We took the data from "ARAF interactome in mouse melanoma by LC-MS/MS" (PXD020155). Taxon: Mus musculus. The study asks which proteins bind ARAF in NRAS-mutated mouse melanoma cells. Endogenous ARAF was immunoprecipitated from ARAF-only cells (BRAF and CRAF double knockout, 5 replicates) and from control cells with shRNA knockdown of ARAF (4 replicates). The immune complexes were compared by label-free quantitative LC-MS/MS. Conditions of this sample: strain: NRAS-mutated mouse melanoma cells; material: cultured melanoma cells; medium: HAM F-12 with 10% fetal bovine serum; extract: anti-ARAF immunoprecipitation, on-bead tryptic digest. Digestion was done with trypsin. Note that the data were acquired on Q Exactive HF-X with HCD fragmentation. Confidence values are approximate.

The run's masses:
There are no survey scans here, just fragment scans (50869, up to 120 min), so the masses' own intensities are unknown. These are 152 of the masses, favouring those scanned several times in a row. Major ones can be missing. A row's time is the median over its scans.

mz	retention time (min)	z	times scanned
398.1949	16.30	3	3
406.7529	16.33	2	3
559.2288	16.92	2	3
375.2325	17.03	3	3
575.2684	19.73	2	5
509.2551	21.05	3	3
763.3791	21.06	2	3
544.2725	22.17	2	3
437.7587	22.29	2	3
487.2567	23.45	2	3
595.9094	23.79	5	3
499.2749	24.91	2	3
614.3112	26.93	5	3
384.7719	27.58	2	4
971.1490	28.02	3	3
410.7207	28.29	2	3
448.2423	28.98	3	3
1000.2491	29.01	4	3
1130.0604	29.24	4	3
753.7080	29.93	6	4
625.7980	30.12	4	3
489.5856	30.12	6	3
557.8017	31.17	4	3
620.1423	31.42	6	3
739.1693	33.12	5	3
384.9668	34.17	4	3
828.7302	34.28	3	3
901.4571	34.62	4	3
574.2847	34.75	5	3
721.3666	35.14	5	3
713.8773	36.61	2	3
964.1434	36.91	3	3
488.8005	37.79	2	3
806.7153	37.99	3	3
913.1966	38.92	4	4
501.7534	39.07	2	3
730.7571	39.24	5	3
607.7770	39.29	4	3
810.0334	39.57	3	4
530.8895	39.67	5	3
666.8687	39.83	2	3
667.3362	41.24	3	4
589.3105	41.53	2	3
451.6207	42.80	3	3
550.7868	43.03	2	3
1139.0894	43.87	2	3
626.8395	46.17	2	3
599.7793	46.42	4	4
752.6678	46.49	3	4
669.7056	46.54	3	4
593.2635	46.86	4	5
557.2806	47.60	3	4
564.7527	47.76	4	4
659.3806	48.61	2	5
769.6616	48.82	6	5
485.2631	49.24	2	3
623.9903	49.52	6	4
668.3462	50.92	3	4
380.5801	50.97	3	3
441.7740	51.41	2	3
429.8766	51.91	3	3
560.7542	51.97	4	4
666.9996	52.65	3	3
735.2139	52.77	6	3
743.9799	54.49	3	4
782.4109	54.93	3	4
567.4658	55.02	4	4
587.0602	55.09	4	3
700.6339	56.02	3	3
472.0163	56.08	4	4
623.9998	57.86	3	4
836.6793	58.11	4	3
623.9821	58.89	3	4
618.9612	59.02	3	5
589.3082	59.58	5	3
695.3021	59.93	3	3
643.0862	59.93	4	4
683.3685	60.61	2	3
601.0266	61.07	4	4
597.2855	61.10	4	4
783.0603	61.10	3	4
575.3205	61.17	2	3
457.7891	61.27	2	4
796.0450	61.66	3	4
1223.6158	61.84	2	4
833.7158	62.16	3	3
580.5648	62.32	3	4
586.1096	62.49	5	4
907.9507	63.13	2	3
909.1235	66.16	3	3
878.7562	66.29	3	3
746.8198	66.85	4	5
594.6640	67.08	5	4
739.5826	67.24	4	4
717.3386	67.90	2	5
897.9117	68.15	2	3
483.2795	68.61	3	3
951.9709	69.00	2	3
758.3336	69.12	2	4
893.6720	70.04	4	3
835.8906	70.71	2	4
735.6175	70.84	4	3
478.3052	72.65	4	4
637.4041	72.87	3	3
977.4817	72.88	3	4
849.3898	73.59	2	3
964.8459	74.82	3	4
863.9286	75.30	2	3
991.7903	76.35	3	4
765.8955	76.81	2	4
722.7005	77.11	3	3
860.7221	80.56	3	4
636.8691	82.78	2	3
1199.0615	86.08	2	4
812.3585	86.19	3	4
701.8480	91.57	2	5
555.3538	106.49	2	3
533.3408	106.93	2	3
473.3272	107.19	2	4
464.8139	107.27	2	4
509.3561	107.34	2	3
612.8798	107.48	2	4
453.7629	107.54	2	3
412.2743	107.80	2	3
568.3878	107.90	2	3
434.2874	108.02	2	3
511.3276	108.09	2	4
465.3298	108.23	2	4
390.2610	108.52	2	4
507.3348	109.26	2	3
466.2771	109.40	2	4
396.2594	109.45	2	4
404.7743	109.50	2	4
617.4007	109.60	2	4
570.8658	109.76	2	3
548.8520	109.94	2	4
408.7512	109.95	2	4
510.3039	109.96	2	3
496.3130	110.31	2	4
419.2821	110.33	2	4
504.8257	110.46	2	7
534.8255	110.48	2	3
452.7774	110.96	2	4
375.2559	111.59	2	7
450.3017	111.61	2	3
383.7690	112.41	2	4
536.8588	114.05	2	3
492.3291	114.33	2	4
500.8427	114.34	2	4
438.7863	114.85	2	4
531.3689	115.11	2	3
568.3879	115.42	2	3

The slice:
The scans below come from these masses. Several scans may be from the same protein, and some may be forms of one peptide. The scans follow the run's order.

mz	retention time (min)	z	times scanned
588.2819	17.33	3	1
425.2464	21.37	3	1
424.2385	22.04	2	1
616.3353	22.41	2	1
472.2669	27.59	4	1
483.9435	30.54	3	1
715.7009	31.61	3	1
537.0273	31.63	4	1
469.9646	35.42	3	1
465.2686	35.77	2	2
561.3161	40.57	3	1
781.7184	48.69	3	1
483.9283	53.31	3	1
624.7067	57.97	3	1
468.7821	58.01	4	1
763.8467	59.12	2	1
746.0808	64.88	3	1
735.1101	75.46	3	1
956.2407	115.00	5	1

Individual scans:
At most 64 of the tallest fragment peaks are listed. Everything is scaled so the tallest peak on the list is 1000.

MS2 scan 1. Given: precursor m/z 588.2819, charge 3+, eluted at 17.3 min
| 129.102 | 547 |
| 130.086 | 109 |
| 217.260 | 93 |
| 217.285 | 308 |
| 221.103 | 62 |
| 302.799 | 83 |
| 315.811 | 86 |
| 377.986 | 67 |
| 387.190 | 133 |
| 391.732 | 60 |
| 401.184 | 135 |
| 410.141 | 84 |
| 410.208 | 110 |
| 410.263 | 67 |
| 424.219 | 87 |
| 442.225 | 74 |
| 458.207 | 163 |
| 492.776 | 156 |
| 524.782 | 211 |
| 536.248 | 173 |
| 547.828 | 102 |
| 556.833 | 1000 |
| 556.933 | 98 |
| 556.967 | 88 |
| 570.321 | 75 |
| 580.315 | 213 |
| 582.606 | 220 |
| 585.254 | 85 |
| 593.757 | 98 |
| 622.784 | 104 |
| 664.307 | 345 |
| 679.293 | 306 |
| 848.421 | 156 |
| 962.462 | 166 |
Match: RSYEQHNGVDGNMKK
Probability correct: 90%
Protein: Metastasis-associated protein MTA1 (Mta1, Q8K4B0)
Peak identities: 129.10 y1-H2O, 130.09 y1-NH3, 401.18 b6^2, 458.21 b7^2, 536.25 b4, 582.61 prec-NH3^3, 585.25 b10-NH3^2, 593.76 b10^2, 664.31 b5, 679.29 b12^2, 848.42 y8, 962.46 y9

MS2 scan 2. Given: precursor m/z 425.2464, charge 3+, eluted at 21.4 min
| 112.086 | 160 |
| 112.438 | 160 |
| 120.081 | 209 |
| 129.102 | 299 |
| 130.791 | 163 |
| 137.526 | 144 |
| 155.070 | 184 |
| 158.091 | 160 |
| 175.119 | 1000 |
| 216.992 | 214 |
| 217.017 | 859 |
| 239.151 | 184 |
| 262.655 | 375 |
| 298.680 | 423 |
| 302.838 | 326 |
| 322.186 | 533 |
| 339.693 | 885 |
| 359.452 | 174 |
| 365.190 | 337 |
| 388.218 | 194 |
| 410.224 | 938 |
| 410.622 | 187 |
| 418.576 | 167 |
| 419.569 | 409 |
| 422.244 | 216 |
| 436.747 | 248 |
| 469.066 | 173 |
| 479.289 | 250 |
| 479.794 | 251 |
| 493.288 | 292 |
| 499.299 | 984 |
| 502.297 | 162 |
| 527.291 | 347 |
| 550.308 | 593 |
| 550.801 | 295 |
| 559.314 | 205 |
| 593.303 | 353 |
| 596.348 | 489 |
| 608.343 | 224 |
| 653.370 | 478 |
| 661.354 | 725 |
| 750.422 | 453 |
Match: RRGGPPGPPINR
Probability correct: 99%
Protein: Eukaryotic translation initiation factor 4 gamma 1 (Eif4g1, Q6NZJ6)
Peak identities: 112.09 R-NH3 immonium, 158.09 y1-NH3, 175.12 y1, 262.66 b5^2, 298.68 y5^2, 339.69 b7^2, 388.22 b8^2, 410.22 b4-NH3, 419.57 prec-NH3^3, 436.75 b9^2, 493.29 b10^2, 499.30 y4, 550.31 b11^2, 550.80 y11-NH3^2, 559.31 y11^2, 596.35 y5, 653.37 y6, 661.35 b7-NH3, 750.42 y7

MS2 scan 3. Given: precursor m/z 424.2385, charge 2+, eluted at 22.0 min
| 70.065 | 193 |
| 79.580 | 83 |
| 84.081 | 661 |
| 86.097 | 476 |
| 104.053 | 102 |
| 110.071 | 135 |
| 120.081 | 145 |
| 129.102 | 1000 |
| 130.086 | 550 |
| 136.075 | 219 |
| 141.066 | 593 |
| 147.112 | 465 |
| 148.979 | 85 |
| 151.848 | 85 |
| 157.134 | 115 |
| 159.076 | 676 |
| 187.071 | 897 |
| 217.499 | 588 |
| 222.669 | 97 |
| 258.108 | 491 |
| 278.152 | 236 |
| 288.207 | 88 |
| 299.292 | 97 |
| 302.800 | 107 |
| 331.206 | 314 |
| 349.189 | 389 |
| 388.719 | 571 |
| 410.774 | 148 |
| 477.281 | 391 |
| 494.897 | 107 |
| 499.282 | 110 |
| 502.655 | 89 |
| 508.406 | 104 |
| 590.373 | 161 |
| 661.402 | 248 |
Match: ADALKAMK
Probability correct: 99%
Protein: THO complex subunit 4 (Alyref, O08583) (or a close relative)
Peak identities: 84.08 K-NH3 immonium, 86.10 L/I immonium, 104.05 M immonium, 129.10 y1-H2O, 130.09 y1-NH3, 147.11 y1, 159.08 a2, 187.07 b2, 258.11 b3, 278.15 y2, 331.21 y6^2, 349.19 y3, 388.72 y7^2, 477.28 y4, 499.28 b5, 590.37 y5, 661.40 y6

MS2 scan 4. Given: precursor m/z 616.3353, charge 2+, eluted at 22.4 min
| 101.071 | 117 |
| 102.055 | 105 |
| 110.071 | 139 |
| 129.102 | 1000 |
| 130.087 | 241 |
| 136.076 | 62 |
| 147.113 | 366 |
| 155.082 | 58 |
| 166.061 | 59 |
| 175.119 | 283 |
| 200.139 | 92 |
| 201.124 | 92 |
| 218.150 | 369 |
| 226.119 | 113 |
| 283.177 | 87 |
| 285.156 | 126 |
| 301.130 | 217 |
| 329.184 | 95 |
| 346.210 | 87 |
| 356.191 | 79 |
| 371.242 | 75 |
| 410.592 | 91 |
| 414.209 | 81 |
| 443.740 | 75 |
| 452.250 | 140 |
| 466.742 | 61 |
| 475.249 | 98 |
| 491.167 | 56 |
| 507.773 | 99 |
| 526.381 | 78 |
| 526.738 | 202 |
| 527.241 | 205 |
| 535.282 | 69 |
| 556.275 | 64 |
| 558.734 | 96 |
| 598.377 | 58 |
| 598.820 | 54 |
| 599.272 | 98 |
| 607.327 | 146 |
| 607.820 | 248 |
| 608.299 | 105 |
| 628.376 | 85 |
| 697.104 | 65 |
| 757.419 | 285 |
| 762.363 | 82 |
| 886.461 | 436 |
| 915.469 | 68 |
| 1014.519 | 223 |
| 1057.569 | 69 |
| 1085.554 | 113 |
Match: LSRLSAEEQAK
Probability correct: 99%
Protein: Paired amphipathic helix protein Sin3a (Sin3a, Q60520)
Peak identities: 101.07 Q immonium, 102.06 E immonium, 129.10 y1-H2O, 130.09 y1-NH3, 147.11 y1, 200.14 y2-H2O, 201.12 b2, 218.15 y2, 329.18 y3-NH3, 346.21 y3, 443.74 b8^2, 475.25 y4, 607.33 prec-H2O^2, 607.82 prec-NH3^2, 628.38 b6, 757.42 b7, 762.36 y7, 886.46 b8, 1014.52 b9, 1057.57 a10, 1085.55 b10

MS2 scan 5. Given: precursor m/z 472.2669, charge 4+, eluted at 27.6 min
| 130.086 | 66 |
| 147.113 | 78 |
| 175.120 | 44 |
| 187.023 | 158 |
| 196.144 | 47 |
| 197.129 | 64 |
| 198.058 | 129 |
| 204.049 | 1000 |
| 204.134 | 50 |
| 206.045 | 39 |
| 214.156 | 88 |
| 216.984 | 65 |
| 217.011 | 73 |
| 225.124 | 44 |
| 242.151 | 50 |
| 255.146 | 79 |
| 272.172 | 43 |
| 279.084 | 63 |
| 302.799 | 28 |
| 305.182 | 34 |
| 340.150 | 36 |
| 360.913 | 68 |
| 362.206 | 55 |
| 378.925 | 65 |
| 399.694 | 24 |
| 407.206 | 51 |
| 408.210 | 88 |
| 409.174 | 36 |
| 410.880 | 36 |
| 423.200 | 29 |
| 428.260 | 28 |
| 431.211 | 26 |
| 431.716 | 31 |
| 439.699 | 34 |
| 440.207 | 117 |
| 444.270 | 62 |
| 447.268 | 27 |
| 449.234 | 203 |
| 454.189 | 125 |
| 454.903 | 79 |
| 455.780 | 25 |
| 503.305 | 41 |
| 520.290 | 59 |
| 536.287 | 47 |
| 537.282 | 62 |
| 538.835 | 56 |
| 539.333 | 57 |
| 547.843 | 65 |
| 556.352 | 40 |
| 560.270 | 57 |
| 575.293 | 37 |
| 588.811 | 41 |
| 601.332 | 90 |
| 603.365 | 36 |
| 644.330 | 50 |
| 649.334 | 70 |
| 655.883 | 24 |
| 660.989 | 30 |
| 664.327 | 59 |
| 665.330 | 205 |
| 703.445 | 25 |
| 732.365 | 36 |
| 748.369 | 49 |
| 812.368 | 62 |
Match: QIIKGRDVIAQSQSGTGK
Probability correct: 99%
Protein: Eukaryotic initiation factor 4A-III (Eif4a3, Q91VC3)
Peak identities: 130.09 y1-NH3, 147.11 y1, 204.13 y2, 214.16 a2, 225.12 y5^2, 242.15 b2, 305.18 y3, 362.21 y4, 447.27 b8-NH3^2, 449.23 y5, 455.78 b8^2, 503.31 b9-H2O^2, 538.84 b10-H2O^2, 539.33 b10-NH3^2, 547.84 b10^2, 560.27 y6-NH3, 603.37 b11-NH3^2, 664.33 y7, 665.33 y13-NH3^2

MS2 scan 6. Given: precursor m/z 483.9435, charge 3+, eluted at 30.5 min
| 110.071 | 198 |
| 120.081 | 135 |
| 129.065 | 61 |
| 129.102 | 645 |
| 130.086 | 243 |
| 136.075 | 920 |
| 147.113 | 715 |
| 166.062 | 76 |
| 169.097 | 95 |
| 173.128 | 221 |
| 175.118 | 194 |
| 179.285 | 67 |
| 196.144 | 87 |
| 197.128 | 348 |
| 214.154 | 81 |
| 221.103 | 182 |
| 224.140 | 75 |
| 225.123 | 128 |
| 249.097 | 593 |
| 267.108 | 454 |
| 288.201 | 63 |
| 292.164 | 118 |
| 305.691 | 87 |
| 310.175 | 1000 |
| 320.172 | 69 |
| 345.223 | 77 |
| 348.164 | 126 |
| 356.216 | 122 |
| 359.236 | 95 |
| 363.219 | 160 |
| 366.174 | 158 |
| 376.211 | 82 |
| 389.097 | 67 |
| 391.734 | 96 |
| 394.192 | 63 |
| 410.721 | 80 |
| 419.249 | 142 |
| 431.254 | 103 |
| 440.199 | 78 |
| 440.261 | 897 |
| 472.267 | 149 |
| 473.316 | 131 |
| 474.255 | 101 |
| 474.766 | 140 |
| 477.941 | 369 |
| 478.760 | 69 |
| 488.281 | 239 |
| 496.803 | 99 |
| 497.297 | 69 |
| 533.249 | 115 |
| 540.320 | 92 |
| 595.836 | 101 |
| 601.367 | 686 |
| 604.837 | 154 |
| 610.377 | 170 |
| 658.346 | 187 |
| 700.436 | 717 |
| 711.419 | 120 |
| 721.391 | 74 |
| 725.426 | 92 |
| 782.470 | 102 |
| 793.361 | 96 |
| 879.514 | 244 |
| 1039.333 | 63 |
Match: QLESLPATHIRGK
Probability correct: 99%
Protein: Metastasis-associated protein MTA1 (Mta1, Q8K4B0)
Peak identities: 110.07 H immonium, 129.10 y1-H2O, 130.09 y1-NH3, 147.11 y1, 214.15 a2, 224.14 b2-H2O, 225.12 b2-NH3, 305.69 y5^2, 356.22 y6^2, 391.73 y7^2, 431.25 y8-H2O^2, 440.26 y8^2, 473.32 y4, 477.94 prec-H2O^3, 496.80 y9^2, 540.32 y10^2, 595.84 y11-H2O^2, 604.84 y11^2, 610.38 y5, 711.42 y6, 721.39 b7-H2O, 782.47 y7, 879.51 y8
Further peaks fit a co-eluting peptide: EHVIEALR [z=2] - 175.12 y1, 267.11 b2, 288.20 y2, 359.24 y3, 366.17 b3, 488.28 y4, 601.37 y5, 700.44 y6

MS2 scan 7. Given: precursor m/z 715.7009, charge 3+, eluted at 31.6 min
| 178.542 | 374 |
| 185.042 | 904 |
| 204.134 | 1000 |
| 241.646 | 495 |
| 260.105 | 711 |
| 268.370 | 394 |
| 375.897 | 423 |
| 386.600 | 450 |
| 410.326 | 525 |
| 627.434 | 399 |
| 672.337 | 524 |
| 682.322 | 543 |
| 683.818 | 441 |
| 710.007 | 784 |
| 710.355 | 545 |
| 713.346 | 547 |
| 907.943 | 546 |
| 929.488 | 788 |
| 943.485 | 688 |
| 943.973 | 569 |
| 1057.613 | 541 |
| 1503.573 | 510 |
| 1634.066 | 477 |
Match: MQASYRDHVKEVQQLQGK
Probability correct: 60%
Protein: Ribosome-binding protein 1 (Rrbp1, Q99PL5), if the peptide is right
Peak identities: 204.13 y2, 260.11 b2, 710.01 prec-NH3^3, 929.49 y8, 943.49 y16^2, 1057.61 y9

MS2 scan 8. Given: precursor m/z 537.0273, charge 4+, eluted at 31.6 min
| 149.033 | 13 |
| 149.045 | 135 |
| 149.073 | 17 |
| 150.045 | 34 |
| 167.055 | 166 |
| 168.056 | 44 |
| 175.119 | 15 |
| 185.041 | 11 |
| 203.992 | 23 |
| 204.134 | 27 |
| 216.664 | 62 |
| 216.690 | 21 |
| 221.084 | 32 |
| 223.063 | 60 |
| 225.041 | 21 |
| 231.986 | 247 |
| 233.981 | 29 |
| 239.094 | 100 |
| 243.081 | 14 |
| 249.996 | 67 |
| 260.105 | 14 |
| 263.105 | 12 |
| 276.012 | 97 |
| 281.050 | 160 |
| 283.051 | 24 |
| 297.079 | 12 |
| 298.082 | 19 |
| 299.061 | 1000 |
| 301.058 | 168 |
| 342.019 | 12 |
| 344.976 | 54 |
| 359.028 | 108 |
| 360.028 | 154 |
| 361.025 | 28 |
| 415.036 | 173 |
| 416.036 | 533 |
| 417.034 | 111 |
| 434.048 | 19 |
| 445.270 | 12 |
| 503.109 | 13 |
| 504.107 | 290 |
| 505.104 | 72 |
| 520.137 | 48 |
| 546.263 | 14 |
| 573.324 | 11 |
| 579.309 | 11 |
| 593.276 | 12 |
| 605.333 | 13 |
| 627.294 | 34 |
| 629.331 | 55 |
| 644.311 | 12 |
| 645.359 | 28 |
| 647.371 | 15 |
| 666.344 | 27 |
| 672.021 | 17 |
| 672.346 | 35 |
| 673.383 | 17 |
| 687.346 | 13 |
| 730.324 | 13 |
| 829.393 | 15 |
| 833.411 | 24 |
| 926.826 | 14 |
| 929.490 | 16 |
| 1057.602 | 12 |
Match: MQASYRDHVKEVQQLQGK
Probability correct: 90%
Protein: Ribosome-binding protein 1 (Rrbp1, Q99PL5)
Peak identities: 204.13 y2, 243.08 b2-NH3, 260.11 b2, 445.27 y4, 573.32 y5, 629.33 y16^3, 647.37 y11^2, 672.02 y17^3, 929.49 y8, 1057.60 y9

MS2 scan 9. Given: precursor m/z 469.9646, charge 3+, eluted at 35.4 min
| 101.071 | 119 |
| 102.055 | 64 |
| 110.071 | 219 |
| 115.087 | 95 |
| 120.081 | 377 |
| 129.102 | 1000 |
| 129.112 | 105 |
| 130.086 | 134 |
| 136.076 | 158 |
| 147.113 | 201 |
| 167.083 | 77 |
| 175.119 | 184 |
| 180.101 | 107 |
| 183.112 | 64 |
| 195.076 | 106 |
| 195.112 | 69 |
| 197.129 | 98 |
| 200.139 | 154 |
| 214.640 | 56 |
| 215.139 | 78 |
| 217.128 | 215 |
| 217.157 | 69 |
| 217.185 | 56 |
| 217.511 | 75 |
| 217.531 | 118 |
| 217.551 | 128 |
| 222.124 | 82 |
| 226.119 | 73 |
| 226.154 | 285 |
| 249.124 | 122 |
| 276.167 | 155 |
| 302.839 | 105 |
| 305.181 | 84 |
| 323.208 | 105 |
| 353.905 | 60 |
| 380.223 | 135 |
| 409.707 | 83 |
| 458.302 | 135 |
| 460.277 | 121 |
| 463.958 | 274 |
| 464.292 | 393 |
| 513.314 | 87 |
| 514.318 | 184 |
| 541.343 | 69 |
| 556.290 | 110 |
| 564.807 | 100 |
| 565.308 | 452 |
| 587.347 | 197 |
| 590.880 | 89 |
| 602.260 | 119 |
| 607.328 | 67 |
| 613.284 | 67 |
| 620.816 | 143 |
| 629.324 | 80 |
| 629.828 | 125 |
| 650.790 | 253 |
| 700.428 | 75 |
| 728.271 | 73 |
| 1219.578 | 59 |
Match: QVVRKPLEAVLR
Probability correct: 99%
Protein: Metastasis-associated protein MTA1 (Mta1, Q8K4B0)
Peak identities: 101.07 a1, 102.06 E immonium, 129.11 R immonium, 175.12 y1, 200.14 a2, 458.30 y4, 463.96 prec-H2O^3, 464.29 prec-NH3^3, 541.34 y9^2, 587.35 y5, 590.88 y10^2, 700.43 y6

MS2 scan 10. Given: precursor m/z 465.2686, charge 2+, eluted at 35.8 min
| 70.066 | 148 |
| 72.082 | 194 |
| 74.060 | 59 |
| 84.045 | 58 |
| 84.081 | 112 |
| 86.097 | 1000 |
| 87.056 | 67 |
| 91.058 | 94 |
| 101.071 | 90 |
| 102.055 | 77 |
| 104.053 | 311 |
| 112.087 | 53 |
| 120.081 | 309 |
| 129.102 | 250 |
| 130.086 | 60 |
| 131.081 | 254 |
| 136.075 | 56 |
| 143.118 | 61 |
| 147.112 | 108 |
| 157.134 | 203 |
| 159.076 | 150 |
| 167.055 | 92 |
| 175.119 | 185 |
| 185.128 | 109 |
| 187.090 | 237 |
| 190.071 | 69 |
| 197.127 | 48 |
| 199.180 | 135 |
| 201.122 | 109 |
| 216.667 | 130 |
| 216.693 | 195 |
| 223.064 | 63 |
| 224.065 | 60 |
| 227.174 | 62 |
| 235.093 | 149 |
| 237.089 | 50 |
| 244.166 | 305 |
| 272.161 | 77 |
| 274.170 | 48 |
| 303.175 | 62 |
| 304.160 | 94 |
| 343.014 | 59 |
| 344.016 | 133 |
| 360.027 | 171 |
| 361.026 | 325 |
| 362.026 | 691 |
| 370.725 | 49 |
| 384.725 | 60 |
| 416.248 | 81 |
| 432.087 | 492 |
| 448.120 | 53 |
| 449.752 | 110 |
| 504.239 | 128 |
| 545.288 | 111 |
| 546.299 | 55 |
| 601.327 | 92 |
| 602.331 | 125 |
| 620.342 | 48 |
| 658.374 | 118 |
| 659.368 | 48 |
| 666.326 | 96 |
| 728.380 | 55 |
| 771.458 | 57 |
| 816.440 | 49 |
Match: SAILEATPK
Probability correct: 99%
Protein: Ribosome-binding protein 1 (Rrbp1, Q99PL5)
Peak identities: 70.07 P immonium, 74.06 T immonium, 84.05 E-H2O immonium, 84.08 K-NH3 immonium, 86.10 L/I immonium, 102.06 E immonium, 129.10 y1-H2O, 130.09 y1-NH3, 131.08 a2, 147.11 y1, 159.08 b2, 244.17 y2, 272.16 b3, 416.25 y4, 545.29 y5, 658.37 y6, 771.46 y7

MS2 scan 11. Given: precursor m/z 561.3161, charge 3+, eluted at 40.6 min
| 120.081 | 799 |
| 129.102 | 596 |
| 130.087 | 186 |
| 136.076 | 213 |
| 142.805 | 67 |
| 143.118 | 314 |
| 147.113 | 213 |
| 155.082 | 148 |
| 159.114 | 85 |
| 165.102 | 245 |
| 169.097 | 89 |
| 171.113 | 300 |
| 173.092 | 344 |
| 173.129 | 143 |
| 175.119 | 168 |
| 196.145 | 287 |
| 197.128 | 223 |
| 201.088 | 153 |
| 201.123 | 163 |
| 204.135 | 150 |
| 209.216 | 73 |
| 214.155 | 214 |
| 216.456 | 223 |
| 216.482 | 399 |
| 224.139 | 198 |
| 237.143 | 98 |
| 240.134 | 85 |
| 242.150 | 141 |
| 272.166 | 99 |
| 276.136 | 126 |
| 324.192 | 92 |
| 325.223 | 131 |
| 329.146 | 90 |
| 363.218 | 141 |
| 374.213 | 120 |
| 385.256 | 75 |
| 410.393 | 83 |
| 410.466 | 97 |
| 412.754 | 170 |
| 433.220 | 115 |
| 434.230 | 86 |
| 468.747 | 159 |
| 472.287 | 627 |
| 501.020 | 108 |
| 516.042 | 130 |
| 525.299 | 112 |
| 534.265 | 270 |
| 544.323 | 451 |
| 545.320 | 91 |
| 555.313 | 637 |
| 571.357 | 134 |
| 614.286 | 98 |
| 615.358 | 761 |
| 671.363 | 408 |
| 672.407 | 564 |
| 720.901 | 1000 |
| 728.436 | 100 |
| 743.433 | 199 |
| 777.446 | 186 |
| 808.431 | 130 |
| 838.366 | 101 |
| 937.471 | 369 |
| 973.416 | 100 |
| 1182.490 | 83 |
Match: QLVAREQEIAAVQAR
Probability correct: 99%
Protein: Ribosome-binding protein 1 (Rrbp1, Q99PL5)
Peak identities: 175.12 y1, 214.16 a2, 224.14 b2-H2O, 237.14 y4^2, 242.15 b2, 324.19 b3-NH3, 374.21 y3, 468.75 b8-H2O^2, 525.30 b9-H2O^2, 544.32 y5, 555.31 prec-H2O^3, 615.36 y6, 671.36 y12^2, 720.90 y13^2, 728.44 y7, 777.45 y14^2, 808.43 b7-NH3, 937.47 b8-NH3

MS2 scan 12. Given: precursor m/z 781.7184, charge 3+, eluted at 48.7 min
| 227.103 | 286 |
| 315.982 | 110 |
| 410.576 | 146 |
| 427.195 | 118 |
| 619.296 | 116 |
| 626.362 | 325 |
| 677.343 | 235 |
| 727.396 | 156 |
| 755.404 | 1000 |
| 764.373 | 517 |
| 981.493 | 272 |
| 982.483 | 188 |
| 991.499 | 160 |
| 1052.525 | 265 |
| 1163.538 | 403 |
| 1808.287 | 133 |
Match: REGLVAEPEAQGDGGLSGSSLGEK
Probability correct: 90%
Protein: Proline-rich coiled-coil 2B (Prrc2b, F8WHT3)
Peak identities: 227.10 int EP, 619.30 b12^2, 626.36 b6, 677.34 y7, 755.40 b7, 764.37 y8, 981.49 b9, 991.50 y11, 1052.53 b10, 1163.54 y13

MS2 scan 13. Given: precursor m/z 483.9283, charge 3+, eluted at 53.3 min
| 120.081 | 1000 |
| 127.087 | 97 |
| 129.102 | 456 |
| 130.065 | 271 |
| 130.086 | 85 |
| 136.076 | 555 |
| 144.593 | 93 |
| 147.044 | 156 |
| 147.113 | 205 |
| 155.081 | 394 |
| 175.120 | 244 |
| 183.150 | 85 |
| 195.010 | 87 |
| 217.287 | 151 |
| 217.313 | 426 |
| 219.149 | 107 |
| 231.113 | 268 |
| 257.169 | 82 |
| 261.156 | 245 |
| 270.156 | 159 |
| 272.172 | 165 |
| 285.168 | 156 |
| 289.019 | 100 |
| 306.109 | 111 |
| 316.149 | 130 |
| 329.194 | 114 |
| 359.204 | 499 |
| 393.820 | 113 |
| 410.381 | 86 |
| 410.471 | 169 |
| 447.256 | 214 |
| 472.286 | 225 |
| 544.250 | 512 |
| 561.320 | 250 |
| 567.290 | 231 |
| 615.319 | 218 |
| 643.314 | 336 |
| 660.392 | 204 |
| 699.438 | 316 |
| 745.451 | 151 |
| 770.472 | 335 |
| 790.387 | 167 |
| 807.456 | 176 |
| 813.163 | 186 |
Match: RNDTGVFVSDIVK
Probability correct: 90%
Protein: Multiple PDZ domain protein (Mpdz, Q8VBX6)
Peak identities: 120.08 F immonium, 129.10 y1-H2O, 130.09 y1-NH3, 147.11 y1, 316.15 int SDI, 544.25 b5, 561.32 y5, 615.32 a6, 643.31 b6, 660.39 y6, 790.39 b7, 807.46 y7

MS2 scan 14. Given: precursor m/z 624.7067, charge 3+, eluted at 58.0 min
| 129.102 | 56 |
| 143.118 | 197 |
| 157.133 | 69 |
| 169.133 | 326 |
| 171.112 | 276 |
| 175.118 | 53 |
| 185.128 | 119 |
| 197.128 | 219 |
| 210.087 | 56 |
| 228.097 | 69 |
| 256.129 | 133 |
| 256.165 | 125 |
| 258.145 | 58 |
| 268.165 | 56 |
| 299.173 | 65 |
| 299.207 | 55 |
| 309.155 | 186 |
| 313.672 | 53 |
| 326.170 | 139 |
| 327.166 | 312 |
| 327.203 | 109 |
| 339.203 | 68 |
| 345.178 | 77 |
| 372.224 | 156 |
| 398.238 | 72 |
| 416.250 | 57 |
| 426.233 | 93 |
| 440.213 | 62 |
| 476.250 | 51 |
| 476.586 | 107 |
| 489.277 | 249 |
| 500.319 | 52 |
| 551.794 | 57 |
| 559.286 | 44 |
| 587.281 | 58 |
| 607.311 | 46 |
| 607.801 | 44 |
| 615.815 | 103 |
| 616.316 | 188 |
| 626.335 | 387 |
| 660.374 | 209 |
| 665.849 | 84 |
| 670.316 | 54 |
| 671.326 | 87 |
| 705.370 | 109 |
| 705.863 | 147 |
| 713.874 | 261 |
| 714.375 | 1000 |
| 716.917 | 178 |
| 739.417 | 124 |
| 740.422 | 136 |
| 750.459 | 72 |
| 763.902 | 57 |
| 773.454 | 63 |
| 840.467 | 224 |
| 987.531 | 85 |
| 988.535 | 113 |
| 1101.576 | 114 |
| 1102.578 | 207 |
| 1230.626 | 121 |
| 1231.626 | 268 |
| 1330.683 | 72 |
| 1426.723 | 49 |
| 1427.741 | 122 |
Match: LAAAILGGVDQIHIKPGAK
Probability correct: 90%
Protein: rRNA 2'-O-methyltransferase fibrillarin (Fbl, P35550)
Peak identities: 129.10 y1-H2O, 157.13 a2, 185.13 b2, 256.17 b3, 258.15 y3-NH3, 299.21 a4, 327.20 b4, 372.22 y4, 500.32 y5, 660.37 y13^2, 716.92 y14^2, 750.46 y7, 773.45 y15^2
Further peaks fit a co-eluting peptide: VASSVPVENFTIHGGLSR [z=3] - 171.11 b2, 175.12 y1, 345.18 b4, 489.28 y5, 626.34 y6, 739.42 y7, 840.47 y8, 987.53 y9, 1101.58 y10, 1230.63 y11

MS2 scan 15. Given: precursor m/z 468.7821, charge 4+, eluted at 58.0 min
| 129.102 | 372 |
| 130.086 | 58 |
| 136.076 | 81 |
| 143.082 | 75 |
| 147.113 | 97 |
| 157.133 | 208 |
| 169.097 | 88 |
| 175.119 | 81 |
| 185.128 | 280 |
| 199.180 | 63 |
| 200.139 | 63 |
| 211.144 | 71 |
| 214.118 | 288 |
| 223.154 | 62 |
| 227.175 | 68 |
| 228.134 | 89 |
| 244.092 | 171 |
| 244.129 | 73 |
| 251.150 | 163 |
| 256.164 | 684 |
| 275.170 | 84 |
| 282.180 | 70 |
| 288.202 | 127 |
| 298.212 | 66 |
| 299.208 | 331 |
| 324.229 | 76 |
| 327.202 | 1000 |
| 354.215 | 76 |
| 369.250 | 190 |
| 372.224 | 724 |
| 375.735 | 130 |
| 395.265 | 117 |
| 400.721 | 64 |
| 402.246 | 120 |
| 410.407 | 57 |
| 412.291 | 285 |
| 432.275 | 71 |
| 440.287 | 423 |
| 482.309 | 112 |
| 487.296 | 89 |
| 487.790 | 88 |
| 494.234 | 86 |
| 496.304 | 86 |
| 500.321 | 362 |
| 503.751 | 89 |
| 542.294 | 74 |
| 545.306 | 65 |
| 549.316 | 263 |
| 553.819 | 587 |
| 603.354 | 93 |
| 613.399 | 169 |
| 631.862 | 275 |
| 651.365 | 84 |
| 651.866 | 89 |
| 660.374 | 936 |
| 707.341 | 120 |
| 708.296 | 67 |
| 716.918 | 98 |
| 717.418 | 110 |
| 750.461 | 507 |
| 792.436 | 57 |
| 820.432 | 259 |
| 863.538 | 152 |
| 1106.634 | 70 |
The same neutral mass as scan 14, in a different charge state and at about the same time. The peaks in common include that scan's b2, b3, b4, y4, y5, y7, y13^2 and y14^2.
Match: LAAAILGGVDQIHIKPGAK
Probability correct: 99%
Protein: rRNA 2'-O-methyltransferase fibrillarin (Fbl, P35550)
Peak identities: 129.10 y1-H2O, 130.09 y1-NH3, 143.08 int AA, 147.11 y1, 157.13 a2, 185.13 b2, 199.18 int IL-CO, 200.14 y2-H2O, 214.12 int AAA, 223.15 int IH-CO, 227.18 int IL, 228.13 int LGG, 244.09 int DQ, 251.15 int IH, 256.16 b3, 275.17 y3, 298.21 int AIL, 299.21 a4, 327.20 b4, 354.22 y4-H2O, 369.25 int AAIL, 372.22 y4, 375.74 y7^2, 412.29 a5, 432.28 y8^2, 440.29 b5, 487.79 y9-NH3^2, 494.23 int DQIH, 496.30 y9^2, 500.32 y5, 545.31 y10-NH3^2, 553.82 y10^2, 603.35 y11^2, 613.40 y6, 631.86 y12^2, 651.37 y13-H2O^2, 651.87 y13-NH3^2, 660.37 y13^2, 716.92 y14^2, 717.42 y14^2 M+1, 750.46 y7, 863.54 y8, 1106.63 y10

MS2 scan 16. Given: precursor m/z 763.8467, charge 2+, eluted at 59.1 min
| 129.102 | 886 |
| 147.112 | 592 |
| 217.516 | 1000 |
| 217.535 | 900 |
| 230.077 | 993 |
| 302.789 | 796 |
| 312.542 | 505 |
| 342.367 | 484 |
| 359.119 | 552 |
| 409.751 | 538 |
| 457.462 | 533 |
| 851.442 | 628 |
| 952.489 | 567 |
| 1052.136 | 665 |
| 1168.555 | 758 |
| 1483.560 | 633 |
Match: NDESETFDVELTK
Probability correct: 90%
Protein: Multiple PDZ domain protein (Mpdz, Q8VBX6)
Peak identities: 129.10 y1-H2O, 147.11 y1, 230.08 b2, 359.12 b3, 851.44 y7, 952.49 y8, 1168.56 y10

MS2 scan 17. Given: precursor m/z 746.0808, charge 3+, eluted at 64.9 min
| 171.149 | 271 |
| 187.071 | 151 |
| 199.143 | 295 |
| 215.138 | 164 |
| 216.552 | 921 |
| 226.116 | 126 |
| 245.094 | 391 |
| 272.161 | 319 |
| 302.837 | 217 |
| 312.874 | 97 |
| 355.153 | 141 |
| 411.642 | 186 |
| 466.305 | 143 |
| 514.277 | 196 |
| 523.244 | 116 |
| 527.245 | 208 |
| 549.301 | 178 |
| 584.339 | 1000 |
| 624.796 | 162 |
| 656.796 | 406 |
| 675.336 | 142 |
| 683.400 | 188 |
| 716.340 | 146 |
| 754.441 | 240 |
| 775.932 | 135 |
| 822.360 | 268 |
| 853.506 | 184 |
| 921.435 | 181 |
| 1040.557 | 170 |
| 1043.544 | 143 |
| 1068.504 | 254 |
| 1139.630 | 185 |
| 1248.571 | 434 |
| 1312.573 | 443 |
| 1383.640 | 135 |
Match: SAILEATPKEVPM(ox)VAVPPVGSK
Probability correct: 90%
Protein: Ribosome-binding protein 1 (Rrbp1, Q99PL5)
Peak identities: 272.16 b3, 514.28 b5, 549.30 y11^2, 584.34 y6, 683.40 y7, 754.44 y8, 775.93 y15^2, 853.51 y9, 1040.56 b10, 1139.63 b11

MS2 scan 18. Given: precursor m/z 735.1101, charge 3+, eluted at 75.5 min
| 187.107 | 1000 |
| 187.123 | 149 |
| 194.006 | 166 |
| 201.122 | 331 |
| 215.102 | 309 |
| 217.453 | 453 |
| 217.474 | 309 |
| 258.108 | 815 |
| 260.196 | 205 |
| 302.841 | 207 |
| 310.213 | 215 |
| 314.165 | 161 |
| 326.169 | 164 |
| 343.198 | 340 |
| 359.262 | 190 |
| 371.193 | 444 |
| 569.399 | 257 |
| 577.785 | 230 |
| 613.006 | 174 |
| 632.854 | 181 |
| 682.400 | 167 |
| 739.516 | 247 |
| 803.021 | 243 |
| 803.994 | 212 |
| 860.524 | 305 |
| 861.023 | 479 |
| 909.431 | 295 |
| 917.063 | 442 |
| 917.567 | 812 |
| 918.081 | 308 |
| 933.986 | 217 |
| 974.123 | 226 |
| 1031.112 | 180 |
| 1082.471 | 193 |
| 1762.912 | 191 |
Match: AADIIDGLRKNPSIAVPIVLK
Probability correct: 99%
Protein: Paired amphipathic helix protein Sin3a (Sin3a, Q60520)
Peak identities: 258.11 b3, 260.20 y2, 310.21 int VPI, 343.20 a4, 359.26 y3, 371.19 b4, 569.40 y5, 632.85 b12^2, 739.52 y7, 803.02 y15^2, 860.52 y16^2, 861.02 y16^2 M+1, 917.06 y17^2, 917.57 y17^2 M+1, 1031.11 y19^2

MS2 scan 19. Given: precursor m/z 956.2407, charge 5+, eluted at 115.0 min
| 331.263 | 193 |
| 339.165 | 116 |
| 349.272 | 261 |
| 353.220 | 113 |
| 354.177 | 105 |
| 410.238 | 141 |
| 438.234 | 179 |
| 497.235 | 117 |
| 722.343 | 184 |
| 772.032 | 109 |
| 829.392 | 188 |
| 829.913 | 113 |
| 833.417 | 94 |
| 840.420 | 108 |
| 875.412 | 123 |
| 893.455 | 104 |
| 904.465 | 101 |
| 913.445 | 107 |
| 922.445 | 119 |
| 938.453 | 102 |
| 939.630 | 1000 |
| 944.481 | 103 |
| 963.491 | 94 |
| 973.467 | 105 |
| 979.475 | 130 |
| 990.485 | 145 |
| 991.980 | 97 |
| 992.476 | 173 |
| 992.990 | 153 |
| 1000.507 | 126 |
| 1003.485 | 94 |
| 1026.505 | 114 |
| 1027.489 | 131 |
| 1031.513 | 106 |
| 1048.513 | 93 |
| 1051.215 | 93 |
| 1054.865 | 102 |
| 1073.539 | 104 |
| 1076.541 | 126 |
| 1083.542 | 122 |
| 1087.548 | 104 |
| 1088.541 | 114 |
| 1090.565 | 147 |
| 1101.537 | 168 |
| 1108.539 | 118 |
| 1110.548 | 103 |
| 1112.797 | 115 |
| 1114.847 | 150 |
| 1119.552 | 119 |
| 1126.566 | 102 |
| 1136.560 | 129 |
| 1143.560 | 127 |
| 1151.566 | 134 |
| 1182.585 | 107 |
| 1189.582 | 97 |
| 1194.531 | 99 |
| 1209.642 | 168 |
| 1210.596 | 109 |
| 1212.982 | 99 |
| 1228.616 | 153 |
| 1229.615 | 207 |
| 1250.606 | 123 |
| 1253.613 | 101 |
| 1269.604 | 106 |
Match: unassigned

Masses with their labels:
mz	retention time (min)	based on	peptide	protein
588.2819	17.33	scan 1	RSYEQHNGVDGNMKK	Mta1
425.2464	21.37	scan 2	RRGGPPGPPINR	Eif4g1
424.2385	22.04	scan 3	ADALKAMK	Alyref (or a close relative)
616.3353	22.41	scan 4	LSRLSAEEQAK	Sin3a
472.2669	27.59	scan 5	QIIKGRDVIAQSQSGTGK	Eif4a3
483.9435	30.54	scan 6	QLESLPATHIRGK	Mta1
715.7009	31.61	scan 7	MQASYRDHVKEVQQLQGK (uncertain)	Rrbp1, if the peptide is right
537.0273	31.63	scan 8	MQASYRDHVKEVQQLQGK	Rrbp1
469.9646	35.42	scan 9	QVVRKPLEAVLR	Mta1
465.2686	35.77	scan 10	SAILEATPK	Rrbp1
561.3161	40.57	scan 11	QLVAREQEIAAVQAR	Rrbp1
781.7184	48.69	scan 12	REGLVAEPEAQGDGGLSGSSLGEK	Prrc2b
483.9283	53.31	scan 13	RNDTGVFVSDIVK	Mpdz
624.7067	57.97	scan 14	LAAAILGGVDQIHIKPGAK	Fbl
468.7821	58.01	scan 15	LAAAILGGVDQIHIKPGAK	Fbl
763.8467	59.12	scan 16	NDESETFDVELTK	Mpdz
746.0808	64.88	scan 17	SAILEATPKEVPM(ox)VAVPPVGSK	Rrbp1
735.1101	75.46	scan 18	AADIIDGLRKNPSIAVPIVLK	Sin3a
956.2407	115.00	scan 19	not assigned	-

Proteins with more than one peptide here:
- Scans 1, 6 and 9: 3 peptides of Metastasis-associated protein MTA1 (Mta1, Q8K4B0). These scans cover residues 113-125, 528-539 and 583-597 of its 715 residues.
- Scans 4 and 18: 2 peptides of Paired amphipathic helix protein Sin3a (Sin3a, Q60520). These scans cover residues 641-651 and 678-698 of its 1274 residues.
- Scans 8, 10, 11 and 17: 4 peptides of Ribosome-binding protein 1 (Rrbp1, Q99PL5). These scans cover residues 167-188 and 950-982 of its 1605 residues. Scan 7 may belong here too.
- Scans 13 and 16: 2 peptides of Multiple PDZ domain protein (Mpdz, Q8VBX6). These scans cover residues 371-383 and 1729-1741 of its 2055 residues.